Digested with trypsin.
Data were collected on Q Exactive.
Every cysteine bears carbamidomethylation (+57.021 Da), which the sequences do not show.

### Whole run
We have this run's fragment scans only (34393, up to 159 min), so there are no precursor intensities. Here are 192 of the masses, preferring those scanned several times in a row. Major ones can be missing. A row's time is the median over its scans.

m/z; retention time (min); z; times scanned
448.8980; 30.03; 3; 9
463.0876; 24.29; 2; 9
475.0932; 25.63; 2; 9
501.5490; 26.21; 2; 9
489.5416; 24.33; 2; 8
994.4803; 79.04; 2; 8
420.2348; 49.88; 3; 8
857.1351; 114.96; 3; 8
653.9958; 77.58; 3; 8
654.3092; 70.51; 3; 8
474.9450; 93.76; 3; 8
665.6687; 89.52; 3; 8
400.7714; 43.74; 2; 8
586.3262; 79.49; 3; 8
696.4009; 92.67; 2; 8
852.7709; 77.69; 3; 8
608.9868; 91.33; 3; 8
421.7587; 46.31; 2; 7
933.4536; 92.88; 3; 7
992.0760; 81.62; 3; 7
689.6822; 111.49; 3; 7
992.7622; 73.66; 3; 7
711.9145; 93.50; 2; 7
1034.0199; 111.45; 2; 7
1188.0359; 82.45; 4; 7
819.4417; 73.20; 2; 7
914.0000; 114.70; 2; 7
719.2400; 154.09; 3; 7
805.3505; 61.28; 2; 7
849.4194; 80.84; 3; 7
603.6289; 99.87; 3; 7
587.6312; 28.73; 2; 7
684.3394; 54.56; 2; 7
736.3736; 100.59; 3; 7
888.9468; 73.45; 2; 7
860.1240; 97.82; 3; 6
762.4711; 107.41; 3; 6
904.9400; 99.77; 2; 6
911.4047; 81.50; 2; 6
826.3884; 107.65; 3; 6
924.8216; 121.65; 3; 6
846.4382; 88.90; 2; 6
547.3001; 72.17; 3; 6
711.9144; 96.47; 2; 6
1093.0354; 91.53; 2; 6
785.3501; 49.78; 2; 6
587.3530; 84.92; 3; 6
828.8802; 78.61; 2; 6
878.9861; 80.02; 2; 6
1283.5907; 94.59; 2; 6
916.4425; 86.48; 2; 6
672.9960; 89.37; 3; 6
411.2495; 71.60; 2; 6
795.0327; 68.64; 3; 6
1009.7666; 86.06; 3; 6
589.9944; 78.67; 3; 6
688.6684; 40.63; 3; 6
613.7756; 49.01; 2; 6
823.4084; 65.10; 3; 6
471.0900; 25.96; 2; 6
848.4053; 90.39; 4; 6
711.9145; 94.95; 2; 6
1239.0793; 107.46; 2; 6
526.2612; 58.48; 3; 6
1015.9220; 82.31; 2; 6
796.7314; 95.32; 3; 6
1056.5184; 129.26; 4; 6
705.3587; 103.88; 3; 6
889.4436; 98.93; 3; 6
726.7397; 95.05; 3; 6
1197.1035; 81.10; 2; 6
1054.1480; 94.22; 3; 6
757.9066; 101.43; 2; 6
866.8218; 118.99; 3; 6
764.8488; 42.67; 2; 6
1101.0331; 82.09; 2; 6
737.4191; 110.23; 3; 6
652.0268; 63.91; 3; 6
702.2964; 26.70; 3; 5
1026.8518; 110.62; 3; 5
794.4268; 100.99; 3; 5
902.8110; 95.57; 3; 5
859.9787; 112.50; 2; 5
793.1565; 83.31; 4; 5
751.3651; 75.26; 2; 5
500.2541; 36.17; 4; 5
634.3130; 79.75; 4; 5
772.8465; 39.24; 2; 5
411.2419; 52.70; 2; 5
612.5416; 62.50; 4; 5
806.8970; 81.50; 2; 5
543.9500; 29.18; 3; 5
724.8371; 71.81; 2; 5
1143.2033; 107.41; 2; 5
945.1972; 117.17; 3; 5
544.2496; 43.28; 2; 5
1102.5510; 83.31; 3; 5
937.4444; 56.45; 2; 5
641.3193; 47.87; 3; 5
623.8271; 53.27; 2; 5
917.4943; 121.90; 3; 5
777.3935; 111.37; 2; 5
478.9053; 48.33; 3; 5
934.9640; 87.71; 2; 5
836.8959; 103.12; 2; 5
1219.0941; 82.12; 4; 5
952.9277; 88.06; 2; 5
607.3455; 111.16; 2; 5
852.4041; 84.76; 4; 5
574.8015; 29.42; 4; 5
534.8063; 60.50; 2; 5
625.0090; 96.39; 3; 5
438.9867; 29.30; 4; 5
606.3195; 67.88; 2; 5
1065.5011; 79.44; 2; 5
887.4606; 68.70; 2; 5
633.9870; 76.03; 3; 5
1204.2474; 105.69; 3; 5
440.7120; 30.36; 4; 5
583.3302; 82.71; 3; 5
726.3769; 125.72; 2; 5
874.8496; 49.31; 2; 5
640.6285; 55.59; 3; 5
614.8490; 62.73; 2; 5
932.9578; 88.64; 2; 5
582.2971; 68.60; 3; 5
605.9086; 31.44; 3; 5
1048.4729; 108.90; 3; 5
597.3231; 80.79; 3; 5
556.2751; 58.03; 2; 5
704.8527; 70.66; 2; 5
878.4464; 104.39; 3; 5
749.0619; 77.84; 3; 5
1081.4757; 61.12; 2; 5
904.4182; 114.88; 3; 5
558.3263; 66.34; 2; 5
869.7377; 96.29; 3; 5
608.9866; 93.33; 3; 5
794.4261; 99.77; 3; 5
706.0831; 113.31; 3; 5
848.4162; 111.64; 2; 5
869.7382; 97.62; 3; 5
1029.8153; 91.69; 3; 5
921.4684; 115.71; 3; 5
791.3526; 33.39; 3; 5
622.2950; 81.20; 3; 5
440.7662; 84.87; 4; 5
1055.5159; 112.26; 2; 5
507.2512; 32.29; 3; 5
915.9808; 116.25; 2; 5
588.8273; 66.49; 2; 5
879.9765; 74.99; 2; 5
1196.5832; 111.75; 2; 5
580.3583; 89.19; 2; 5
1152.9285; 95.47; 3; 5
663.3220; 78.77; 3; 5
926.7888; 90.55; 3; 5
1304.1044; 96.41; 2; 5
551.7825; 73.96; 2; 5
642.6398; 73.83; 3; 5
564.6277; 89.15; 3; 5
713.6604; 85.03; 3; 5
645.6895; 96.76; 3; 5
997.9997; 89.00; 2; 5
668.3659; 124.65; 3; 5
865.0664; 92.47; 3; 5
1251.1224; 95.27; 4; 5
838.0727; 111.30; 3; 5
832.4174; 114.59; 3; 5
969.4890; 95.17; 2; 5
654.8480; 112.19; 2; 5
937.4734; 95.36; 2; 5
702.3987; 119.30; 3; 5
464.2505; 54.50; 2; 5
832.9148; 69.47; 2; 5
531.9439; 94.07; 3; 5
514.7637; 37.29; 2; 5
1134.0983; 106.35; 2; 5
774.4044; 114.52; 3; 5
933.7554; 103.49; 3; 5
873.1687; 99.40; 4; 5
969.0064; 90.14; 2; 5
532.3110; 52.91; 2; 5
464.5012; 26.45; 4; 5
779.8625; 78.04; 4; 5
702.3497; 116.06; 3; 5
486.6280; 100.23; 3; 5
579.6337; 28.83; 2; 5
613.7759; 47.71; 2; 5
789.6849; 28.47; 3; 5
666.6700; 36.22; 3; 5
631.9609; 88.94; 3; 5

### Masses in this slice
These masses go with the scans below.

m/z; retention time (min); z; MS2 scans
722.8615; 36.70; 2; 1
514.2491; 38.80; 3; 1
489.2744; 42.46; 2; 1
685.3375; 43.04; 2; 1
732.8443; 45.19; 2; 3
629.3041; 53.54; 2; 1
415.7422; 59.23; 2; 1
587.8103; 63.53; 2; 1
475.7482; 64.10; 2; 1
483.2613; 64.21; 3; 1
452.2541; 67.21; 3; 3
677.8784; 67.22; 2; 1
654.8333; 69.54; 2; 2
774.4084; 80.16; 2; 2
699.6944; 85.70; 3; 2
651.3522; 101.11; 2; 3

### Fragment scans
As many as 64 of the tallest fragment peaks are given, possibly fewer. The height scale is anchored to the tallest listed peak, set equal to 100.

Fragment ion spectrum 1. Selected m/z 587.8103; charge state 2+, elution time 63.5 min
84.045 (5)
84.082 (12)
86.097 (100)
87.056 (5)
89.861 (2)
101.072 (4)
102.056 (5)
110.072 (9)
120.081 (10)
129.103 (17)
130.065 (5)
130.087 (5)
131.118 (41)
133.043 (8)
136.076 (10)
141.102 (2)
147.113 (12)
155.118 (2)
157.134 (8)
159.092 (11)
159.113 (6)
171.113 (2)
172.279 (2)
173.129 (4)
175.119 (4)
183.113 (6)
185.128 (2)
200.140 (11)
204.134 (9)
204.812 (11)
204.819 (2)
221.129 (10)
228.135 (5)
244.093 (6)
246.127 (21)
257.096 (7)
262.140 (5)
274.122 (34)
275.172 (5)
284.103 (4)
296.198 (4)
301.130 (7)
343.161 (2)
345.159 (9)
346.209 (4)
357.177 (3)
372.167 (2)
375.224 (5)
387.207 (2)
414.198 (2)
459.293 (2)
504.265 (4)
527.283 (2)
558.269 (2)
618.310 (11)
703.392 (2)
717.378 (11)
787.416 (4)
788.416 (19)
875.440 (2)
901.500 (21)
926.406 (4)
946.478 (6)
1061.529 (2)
Annotation: 147.113 (y1); 262.140 (y2); 504.265 (y4); 618.310 (y5); 717.378 (y6); 788.416 (y7); 901.500 (y8); 1061.529 (y9); 274.122 (b2); 387.207 (b3); 129.103 (y1-18); 130.087 (y1-17); 246.127 (a2); 157.134 (IA-28 internal); 171.113 (AV internal); 185.128 (IA internal); 200.140 (NL-28 internal); 228.135 (NL internal); 345.159 (CIA internal); 357.177 (NLE internal); 84.045 (Imm-E-18); 84.082 (Imm-K-17); 86.097 (Imm-L/I); 87.056 (Imm-N); 102.056 (Imm-E); 133.043 (Imm-C(cam))
Candidate: ICIAVNLEDK (confident)

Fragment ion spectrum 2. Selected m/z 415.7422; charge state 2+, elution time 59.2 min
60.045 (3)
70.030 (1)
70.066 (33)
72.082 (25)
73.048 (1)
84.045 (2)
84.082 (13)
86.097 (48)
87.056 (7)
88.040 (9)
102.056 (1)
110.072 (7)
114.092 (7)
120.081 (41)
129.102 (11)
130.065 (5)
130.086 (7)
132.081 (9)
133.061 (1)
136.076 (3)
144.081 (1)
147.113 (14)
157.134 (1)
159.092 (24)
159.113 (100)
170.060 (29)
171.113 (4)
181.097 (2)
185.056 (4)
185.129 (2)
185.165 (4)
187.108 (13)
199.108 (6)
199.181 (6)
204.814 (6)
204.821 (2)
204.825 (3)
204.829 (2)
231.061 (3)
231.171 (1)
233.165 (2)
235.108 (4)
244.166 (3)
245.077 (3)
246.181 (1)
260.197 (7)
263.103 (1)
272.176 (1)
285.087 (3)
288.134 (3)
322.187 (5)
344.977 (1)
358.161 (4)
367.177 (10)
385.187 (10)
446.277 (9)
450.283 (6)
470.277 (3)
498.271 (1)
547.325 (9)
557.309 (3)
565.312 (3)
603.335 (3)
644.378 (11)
Annotation: 147.113 (y1); 260.197 (y2); 446.277 (y3); 547.325 (y4); 644.378 (y5); 187.108 (b2); 129.102 (y1-18); 130.086 (y1-17); 159.113 (a2); 171.113 (PT-28 internal); 181.097 (PT-18 internal); 199.108 (PT internal); 288.134 (TW internal); 367.177 (PTW-18 internal); 385.187 (PTW internal); 498.271 (PTWI internal); 60.045 (Imm-S); 70.066 (Imm-P); 72.082 (Imm-V); 84.082 (Imm-K-17); 86.097 (Imm-L/I); 159.092 (Imm-W)
Candidate: VSPTWIK (leaning)

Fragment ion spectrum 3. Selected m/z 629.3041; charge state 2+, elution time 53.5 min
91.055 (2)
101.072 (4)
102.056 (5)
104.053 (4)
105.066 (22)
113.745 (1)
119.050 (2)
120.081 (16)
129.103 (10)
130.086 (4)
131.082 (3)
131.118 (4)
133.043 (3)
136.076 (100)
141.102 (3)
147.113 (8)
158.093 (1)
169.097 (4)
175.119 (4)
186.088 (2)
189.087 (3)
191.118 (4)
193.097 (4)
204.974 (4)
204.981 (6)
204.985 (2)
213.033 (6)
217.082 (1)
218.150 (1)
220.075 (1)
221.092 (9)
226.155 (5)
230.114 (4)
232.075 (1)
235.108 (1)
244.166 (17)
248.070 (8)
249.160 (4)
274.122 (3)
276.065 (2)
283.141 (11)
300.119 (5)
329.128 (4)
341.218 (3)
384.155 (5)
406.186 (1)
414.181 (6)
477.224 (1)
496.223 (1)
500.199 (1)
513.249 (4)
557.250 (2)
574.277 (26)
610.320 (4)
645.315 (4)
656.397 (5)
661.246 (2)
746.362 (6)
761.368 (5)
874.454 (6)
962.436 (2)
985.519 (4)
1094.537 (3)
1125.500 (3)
Annotation: 147.113 (y1); 244.166 (y2); 761.368 (y7); 874.454 (y8); 1094.537 (y10); 221.092 (b2); 384.155 (b3); 129.103 (y1-18); 130.086 (y1-17); 226.155 (y2-18); 193.097 (a2); 189.087 (ST internal); 136.076 (Imm-Y)
Candidate: YGYLDDSTVPK (confident)

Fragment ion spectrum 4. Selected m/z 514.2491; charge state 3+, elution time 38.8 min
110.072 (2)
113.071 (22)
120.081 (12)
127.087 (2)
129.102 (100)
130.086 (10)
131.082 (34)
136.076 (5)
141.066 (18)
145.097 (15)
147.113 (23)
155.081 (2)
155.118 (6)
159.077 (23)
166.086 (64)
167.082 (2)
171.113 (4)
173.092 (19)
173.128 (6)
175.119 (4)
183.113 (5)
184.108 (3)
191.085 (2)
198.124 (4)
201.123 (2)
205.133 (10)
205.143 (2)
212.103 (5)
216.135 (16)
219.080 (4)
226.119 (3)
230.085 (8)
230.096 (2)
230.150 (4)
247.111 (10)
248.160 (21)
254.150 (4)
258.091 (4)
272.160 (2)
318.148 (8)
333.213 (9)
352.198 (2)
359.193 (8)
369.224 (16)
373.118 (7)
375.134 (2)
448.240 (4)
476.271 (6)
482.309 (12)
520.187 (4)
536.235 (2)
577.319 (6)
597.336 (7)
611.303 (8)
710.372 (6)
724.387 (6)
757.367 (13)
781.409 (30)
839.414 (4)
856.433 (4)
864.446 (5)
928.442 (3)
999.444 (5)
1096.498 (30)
Annotation: 147.113 (y1); 248.160 (y2); 476.271 (y4); 577.319 (y5); 724.387 (y6); 839.414 (y7); 999.444 (y8); 1096.498 (y9); 159.077 (b2); 129.102 (y1-18); 130.086 (y1-17); 230.150 (y2-18); 359.193 (y3-18); 141.066 (b2-18); 212.103 (b3-18); 131.082 (a2); 373.118 (PCD internal); 520.187 (PCDF internal); 120.081 (Imm-F)
Candidate: GTASKPCDFTVETK (confident)
Further peaks fit a co-eluting peptide: TAVCDIPPR, 2+, precursor 514.76. Ions: 173.092 (b2); 175.119 (y1); 272.160 (b3); 369.224 (y3); 482.309 (y4); 597.336 (y5); 757.367 (y6); 856.433 (y7)

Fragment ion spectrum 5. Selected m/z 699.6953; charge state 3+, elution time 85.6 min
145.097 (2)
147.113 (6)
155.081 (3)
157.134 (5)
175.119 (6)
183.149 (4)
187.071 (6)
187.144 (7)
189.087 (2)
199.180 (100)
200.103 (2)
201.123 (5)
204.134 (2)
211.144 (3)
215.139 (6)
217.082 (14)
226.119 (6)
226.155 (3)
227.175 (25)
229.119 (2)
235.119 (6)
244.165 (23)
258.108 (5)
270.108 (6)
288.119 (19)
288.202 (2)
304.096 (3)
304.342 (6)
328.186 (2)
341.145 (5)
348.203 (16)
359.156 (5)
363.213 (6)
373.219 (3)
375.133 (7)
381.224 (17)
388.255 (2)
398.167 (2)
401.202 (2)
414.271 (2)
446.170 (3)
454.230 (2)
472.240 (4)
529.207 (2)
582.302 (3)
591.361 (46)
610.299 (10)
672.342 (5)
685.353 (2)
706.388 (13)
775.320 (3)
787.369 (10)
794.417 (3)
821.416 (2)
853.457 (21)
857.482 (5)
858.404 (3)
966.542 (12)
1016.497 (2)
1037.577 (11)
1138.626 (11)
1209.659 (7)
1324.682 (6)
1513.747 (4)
Annotation: 147.113 (y1); 244.165 (y2); 381.224 (y3); 591.361 (y5); 706.388 (y6); 853.457 (y7); 966.542 (y8); 1037.577 (y9); 1138.626 (y10); 1209.659 (y11); 1324.682 (y12); 227.175 (b2); 226.155 (y2-18); 363.213 (y3-18); 199.180 (a2); 183.149 (PI-28 internal); 187.071 (DA internal); 187.144 (IT-28 internal); 189.087 (TD-28 internal); 200.103 (AAG internal); 211.144 (PI internal); 215.139 (IT internal); 217.082 (TD internal); 235.119 (HP internal); 258.108 (DAA internal); 270.108 (TDA-18 internal); 288.119 (TDA internal); 304.096 (GMD internal); 348.203 (PIH internal); 359.156 (TDAA internal); 375.133 (AGMD internal); 401.202 (ITDA internal)
Candidate: LITDAAGMDATALFDPIHPK (confident)

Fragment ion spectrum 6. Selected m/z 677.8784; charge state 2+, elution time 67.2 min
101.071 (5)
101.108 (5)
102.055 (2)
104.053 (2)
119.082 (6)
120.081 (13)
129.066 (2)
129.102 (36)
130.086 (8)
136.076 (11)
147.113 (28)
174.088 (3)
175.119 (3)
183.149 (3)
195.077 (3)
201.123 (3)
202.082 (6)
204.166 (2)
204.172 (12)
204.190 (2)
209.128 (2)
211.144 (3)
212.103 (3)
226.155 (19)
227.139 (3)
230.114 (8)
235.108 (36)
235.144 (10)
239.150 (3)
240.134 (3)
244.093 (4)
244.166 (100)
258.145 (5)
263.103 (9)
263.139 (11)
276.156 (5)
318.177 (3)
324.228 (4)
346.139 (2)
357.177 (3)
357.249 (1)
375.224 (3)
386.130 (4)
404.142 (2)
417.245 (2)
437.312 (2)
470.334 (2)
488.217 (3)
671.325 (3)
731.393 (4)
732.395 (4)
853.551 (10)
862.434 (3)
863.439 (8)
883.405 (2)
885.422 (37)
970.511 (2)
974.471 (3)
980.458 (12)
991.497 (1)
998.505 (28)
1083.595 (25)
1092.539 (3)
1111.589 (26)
Annotation: 147.113 (y1); 244.166 (y2); 357.249 (y3); 470.334 (y4); 671.325 (b5); 885.422 (b7); 998.505 (b8); 1111.589 (b9); 129.102 (y1-18); 130.086 (y1-17); 226.155 (y2-18); 227.139 (y2-17); 239.150 (b2-17); 970.511 (a8); 1083.595 (a9); 183.149 (IP-28 internal); 211.144 (IP internal); 324.228 (LIP internal); 101.108 (Imm-K)
Candidate: VRDWNVDLIPK (confident)

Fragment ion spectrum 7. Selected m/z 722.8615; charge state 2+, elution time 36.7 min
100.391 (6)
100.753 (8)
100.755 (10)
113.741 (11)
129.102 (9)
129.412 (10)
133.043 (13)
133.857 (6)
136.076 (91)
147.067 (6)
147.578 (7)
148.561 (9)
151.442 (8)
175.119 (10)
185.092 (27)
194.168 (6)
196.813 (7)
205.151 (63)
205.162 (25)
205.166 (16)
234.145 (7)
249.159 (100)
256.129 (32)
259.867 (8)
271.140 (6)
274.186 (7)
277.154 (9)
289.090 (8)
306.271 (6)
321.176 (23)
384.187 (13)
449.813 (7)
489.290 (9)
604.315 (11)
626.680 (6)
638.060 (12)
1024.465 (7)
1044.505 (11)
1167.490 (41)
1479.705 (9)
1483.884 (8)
Annotation: 175.119 (y1); 489.290 (y4); 604.315 (y5); 185.092 (b2); 256.129 (b3); 384.187 (b4); 1044.505 (y9-17)
Candidate: (+42.01)-AAAQIQTDDASRR (fairly confident)

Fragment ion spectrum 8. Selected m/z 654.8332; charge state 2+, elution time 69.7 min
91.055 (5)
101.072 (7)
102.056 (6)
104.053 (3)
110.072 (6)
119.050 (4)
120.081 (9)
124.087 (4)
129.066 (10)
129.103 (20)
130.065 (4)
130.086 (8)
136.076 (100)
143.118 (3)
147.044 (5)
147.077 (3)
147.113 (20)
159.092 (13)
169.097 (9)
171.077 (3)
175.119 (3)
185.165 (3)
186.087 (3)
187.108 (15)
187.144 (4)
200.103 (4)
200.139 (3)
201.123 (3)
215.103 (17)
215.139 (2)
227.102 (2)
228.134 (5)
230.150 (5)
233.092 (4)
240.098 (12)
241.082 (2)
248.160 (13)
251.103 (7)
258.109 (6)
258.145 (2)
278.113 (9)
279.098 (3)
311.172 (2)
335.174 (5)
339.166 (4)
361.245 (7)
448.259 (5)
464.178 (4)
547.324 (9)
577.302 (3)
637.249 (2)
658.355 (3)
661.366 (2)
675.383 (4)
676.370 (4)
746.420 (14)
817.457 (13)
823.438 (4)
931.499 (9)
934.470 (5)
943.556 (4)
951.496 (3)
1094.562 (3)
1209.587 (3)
Annotation: 147.113 (y1); 248.160 (y2); 361.245 (y3); 547.324 (y4); 675.383 (y5); 746.420 (y6); 817.457 (y7); 931.499 (y8); 1094.562 (y9); 1209.587 (y10); 215.103 (b2); 129.103 (y1-18); 130.086 (y1-17); 230.150 (y2-18); 658.355 (y5-17); 187.108 (a2); 186.087 (NA internal); 187.144 (LT-28 internal); 200.103 (AQ internal); 215.139 (LT internal); 251.103 (DY-28 internal); 278.113 (YN internal); 279.098 (DY internal); 464.178 (DYNA internal); 101.072 (Imm-Q); 136.076 (Imm-Y); 159.092 (Imm-W)
Candidate: VDYNAAQWLTK (confident)

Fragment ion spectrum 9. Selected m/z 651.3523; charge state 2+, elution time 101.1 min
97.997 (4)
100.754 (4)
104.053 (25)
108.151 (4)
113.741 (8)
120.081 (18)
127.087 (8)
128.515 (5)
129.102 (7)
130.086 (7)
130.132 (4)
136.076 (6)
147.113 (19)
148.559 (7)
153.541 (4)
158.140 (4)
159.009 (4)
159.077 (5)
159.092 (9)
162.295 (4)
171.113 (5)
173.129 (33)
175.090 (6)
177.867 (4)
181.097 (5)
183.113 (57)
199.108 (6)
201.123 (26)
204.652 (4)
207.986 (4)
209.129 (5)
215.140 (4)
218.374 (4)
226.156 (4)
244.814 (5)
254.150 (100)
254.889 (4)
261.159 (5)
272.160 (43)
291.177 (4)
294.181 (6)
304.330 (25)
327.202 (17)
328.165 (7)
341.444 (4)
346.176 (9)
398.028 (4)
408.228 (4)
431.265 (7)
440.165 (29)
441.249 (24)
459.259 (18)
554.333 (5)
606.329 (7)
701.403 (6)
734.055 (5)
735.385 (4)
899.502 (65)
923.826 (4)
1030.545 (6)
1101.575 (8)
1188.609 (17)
Annotation: 147.113 (y1); 294.181 (y2); 441.249 (y3); 554.333 (y4); 701.403 (y5); 899.502 (y7); 1030.545 (y8); 1101.575 (y9); 1188.609 (y10); 201.123 (b2); 272.160 (b3); 129.102 (y1-18); 130.086 (y1-17); 183.113 (b2-18); 254.150 (b3-18); 173.129 (a2); 159.077 (SA internal); 171.113 (PT-28 internal); 181.097 (PT-18 internal); 199.108 (PT internal); 261.159 (FL internal); 328.165 (PTF-18 internal); 346.176 (PTF internal); 408.228 (FLF internal); 459.259 (PTFL internal); 606.329 (PTFLF internal); 104.053 (Imm-M); 120.081 (Imm-F)
Candidate: ISAMPTFLFFK (confident)

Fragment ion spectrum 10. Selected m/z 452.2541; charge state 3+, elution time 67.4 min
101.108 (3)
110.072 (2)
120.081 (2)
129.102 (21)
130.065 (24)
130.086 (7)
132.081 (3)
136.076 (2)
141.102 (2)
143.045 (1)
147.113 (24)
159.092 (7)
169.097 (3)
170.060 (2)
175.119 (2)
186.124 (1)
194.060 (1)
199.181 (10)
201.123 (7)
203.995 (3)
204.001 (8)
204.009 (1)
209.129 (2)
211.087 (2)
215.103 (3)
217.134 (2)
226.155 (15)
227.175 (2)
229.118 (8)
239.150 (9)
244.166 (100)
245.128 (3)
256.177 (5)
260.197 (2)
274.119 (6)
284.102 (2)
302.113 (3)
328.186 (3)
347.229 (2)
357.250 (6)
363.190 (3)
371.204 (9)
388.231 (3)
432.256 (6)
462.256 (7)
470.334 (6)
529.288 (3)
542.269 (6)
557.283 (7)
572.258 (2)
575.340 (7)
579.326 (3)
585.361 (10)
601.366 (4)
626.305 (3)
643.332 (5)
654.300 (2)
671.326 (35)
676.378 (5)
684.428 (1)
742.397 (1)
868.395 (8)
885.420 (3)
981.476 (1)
Same neutral mass as scan 6, at another charge and at about the same time. Recurring here: scan 6's b5, b7, y1, y2, y3 and y4.
Annotation: 147.113 (y1); 244.166 (y2); 357.250 (y3); 470.334 (y4); 585.361 (y5); 684.428 (y6); 256.177 (b2); 371.204 (b3); 557.283 (b4); 671.326 (b5); 885.420 (b7); 129.102 (y1-18); 130.086 (y1-17); 226.155 (y2-18); 239.150 (b2-17); 120.081 (b2-17(2+)); 654.300 (b5-17); 868.395 (b7-17); 981.476 (b8-17); 529.288 (a4); 643.332 (a5); 199.181 (LI-28 internal); 201.123 (DL-28 internal); 215.103 (VD internal); 227.175 (LI internal); 229.118 (DL internal); 274.119 (DW-28 internal); 302.113 (DW internal); 328.186 (VDL internal); 572.258 (RDWN internal); 101.108 (Imm-K); 159.092 (Imm-W)
Candidate: VRDWNVDLIPK (confident)

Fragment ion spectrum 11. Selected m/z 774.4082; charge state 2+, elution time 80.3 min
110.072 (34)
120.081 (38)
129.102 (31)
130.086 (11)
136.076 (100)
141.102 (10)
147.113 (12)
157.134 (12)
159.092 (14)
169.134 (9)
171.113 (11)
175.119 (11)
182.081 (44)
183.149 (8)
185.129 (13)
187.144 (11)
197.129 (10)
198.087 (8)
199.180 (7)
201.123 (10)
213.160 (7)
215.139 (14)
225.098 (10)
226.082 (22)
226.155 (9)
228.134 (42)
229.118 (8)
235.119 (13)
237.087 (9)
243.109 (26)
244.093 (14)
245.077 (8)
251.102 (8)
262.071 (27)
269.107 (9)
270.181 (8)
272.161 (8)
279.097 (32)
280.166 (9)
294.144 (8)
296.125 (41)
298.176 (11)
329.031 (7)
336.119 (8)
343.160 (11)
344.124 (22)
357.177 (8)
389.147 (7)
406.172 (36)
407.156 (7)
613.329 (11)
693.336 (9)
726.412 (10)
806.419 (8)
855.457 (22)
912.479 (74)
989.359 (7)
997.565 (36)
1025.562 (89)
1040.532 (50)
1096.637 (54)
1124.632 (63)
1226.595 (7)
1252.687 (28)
Annotation: 182.081 (y1); 296.125 (y2); 213.160 (b2); 613.329 (b5); 726.412 (b6); 855.457 (b7); 912.479 (b8); 1025.562 (b9); 1124.632 (b10); 1252.687 (b11); 279.097 (y2-17); 406.172 (y3-18); 407.156 (y3-17); 997.565 (a9); 1096.637 (a10); 171.113 (GL internal); 228.134 (VQ internal); 243.109 (QN internal); 245.077 (DE internal); 270.181 (GLV internal); 136.076 (Imm-Y)
Candidate: VLRDELEGLVQNY (confident)

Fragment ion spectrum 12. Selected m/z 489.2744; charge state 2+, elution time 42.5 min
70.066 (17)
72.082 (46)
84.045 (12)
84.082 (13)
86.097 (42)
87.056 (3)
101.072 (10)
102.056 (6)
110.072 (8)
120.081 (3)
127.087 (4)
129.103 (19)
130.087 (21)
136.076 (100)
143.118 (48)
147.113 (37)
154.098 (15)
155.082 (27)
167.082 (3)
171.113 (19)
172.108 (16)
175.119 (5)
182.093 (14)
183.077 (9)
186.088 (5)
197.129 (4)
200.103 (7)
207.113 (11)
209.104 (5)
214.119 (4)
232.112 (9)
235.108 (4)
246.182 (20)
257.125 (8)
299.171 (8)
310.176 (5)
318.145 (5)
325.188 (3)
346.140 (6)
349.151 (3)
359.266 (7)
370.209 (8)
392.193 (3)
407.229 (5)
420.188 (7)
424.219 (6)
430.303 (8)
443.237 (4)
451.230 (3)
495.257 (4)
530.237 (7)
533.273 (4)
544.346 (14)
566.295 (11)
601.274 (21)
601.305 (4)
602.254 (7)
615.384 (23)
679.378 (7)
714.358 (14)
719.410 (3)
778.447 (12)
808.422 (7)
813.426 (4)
Annotation: 147.113 (y1); 246.182 (y2); 359.266 (y3); 430.303 (y4); 544.346 (y5); 615.384 (y6); 778.447 (y7); 200.103 (b2); 129.103 (y1-18); 130.087 (y1-17); 182.093 (b2-18); 183.077 (b2-17); 346.140 (b3-17); 530.237 (b5-18); 601.274 (b6-18); 602.254 (b6-17); 714.358 (b7-18); 813.426 (b8-18); 101.072 (a1); 172.108 (a2); 186.088 (AN internal); 207.113 (AY-28 internal); 235.108 (AY internal); 257.125 (ANA internal); 299.171 (NAL internal); 349.151 (YAN internal); 370.209 (ANAL internal); 420.188 (AYAN internal); 72.082 (Imm-V); 84.045 (Imm-Q-17); 84.082 (Imm-K-17); 86.097 (Imm-L/I); 87.056 (Imm-N); 136.076 (Imm-Y)
Candidate: QAYANALVK (confident)
Further peaks fit a co-eluting peptide: AVELAANYK, 2+, precursor 489.77. Ions: 171.113 (b2); 310.176 (y2); 424.219 (y3); 495.257 (y4); 566.295 (y5); 679.378 (y6); 808.422 (y7)

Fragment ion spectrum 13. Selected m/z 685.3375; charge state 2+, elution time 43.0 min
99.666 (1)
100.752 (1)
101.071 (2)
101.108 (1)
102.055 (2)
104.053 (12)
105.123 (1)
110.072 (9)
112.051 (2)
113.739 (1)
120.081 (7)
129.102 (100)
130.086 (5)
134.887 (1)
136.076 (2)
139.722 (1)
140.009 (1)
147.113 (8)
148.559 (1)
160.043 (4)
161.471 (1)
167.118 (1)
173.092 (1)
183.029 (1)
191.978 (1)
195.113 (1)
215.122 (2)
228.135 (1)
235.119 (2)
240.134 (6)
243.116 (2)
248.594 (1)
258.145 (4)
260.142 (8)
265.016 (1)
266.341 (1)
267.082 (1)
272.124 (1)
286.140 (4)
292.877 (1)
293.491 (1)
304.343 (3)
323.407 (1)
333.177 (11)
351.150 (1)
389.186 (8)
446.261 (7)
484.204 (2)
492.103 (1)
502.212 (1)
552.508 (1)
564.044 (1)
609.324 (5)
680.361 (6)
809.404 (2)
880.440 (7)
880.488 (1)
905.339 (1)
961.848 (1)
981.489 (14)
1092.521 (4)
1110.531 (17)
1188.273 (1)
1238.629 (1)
Annotation: 147.113 (y1); 333.177 (y3); 446.261 (y4); 609.324 (y5); 680.361 (y6); 809.404 (y7); 880.440 (y8); 981.489 (y9); 1110.531 (y10); 1238.629 (y11); 260.142 (b2); 389.186 (b3); 129.102 (y1-18); 130.086 (y1-17); 258.145 (y2-18); 1092.521 (y10-18); 243.116 (b2-17); 173.092 (TA internal); 272.124 (AEA internal); 101.108 (Imm-K); 102.055 (Imm-E); 104.053 (Imm-M); 136.076 (Imm-Y)
Candidate: MKETAEAYLGEK (confident)

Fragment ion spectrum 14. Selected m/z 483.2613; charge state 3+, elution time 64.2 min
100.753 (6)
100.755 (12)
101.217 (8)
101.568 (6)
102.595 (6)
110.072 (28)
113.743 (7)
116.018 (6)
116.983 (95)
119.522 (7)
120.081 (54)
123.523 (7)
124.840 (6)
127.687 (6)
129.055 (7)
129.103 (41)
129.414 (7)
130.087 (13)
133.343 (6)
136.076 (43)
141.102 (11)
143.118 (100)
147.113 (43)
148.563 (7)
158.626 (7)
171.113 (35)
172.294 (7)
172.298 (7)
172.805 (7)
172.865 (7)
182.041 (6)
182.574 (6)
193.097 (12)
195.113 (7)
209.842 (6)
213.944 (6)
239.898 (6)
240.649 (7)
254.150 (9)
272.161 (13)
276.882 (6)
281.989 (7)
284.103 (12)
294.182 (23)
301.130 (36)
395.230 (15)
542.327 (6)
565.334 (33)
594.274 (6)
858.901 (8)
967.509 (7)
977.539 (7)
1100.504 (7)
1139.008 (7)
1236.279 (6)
Annotation: 147.113 (y1); 294.182 (y2); 395.230 (y3); 565.334 (y5); 977.539 (y9); 171.113 (b2); 129.103 (y1-18); 130.087 (y1-17); 143.118 (a2); 254.150 (GLT-18 internal); 272.161 (GLT internal); 301.130 (YH internal); 110.072 (Imm-H); 120.081 (Imm-F); 136.076 (Imm-Y)
Candidate: GLYHLNNAGLTFK (fairly confident)

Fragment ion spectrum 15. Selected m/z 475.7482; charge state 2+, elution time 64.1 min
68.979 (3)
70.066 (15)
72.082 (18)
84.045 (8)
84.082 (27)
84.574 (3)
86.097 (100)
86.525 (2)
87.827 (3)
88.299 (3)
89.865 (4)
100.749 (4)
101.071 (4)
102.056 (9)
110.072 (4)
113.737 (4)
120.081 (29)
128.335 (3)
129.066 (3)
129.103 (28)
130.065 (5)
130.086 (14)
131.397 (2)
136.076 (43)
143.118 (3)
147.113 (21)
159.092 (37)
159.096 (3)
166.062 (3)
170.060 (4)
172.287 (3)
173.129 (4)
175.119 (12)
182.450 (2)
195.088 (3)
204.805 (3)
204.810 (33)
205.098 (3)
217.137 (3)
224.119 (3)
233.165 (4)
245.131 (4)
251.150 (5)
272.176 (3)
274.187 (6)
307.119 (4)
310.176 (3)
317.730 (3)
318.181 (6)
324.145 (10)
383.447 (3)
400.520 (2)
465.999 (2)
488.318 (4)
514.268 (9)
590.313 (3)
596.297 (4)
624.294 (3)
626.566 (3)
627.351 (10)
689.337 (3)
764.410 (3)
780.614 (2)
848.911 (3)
Annotation: 147.113 (y1); 310.176 (y2); 514.268 (y4); 627.351 (y5); 764.410 (y6); 324.145 (b2); 129.103 (y1-18); 130.086 (y1-17); 205.098 (GF internal); 251.150 (HL internal); 318.181 (LGF internal); 84.082 (Imm-K-17); 86.097 (Imm-L/I); 110.072 (Imm-H); 120.081 (Imm-F); 136.076 (Imm-Y); 159.092 (Imm-W)
Candidate: WHLGFYK (tentative); else WHIGFYK (tentative)
I/L variants: identical fragment masses.

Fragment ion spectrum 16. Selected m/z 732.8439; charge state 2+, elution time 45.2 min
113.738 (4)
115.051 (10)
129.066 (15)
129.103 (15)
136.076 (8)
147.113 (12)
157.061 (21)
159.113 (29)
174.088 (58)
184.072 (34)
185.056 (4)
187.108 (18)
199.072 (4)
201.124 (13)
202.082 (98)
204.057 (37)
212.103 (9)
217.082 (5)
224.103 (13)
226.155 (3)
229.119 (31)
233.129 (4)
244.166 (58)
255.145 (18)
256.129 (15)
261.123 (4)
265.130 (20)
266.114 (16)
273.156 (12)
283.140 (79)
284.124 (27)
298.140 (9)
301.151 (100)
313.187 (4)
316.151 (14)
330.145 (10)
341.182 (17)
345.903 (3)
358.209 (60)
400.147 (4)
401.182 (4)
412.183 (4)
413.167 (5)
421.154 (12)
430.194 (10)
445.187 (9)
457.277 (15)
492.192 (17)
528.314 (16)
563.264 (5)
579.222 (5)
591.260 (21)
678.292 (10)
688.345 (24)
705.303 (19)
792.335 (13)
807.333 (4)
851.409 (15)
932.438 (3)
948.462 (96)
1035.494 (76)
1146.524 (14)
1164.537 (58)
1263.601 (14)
Annotation: 147.113 (y1); 244.166 (y2); 358.209 (y3); 457.277 (y4); 528.314 (y5); 688.345 (y6); 851.409 (y7); 948.462 (y8); 1035.494 (y9); 1164.537 (y10); 1263.601 (y11); 202.082 (b2); 301.151 (b3); 430.194 (b4); 129.103 (y1-18); 226.155 (y2-18); 341.182 (y3-17); 1146.524 (y10-18); 184.072 (b2-18); 185.056 (b2-17); 283.140 (b3-18); 284.124 (b3-17); 412.183 (b4-18); 413.167 (b4-17); 174.088 (a2); 273.156 (a3); 159.113 (SV-28 internal); 187.108 (SV internal); 199.072 (ES-18 internal); 201.124 (VE-28 internal); 212.103 (NP internal); 217.082 (ES internal); 229.119 (VE internal); 233.129 (PY-28 internal); 261.123 (PY internal); 298.140 (SVE-18 internal); 316.151 (SVE internal); 421.154 (PYC internal); 445.187 (CAVN internal); 492.192 (PYCA internal); 591.260 (PYCAV internal); 705.303 (PYCAVN internal); 136.076 (Imm-Y)
Candidate: NSVESPYCAVNPK (confident)

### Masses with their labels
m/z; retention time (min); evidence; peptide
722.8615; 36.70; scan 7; (+42.01)-AAAQIQTDDASRR
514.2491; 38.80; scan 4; GTASKPCDFTVETK
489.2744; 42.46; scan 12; QAYANALVK
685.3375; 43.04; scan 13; MKETAEAYLGEK
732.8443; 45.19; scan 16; NSVESPYCAVNPK
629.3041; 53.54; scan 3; YGYLDDSTVPK
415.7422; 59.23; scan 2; VSPTWIK (uncertain)
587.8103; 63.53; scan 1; ICIAVNLEDK
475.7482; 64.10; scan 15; WHLGFYK (I or L uncertain)
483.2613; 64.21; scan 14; GLYHLNNAGLTFK
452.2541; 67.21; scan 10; VRDWNVDLIPK
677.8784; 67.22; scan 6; VRDWNVDLIPK
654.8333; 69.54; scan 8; VDYNAAQWLTK
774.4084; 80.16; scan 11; VLRDELEGLVQNY
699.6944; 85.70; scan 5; LITDAAGMDATALFDPIHPK
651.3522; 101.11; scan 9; ISAMPTFLFFK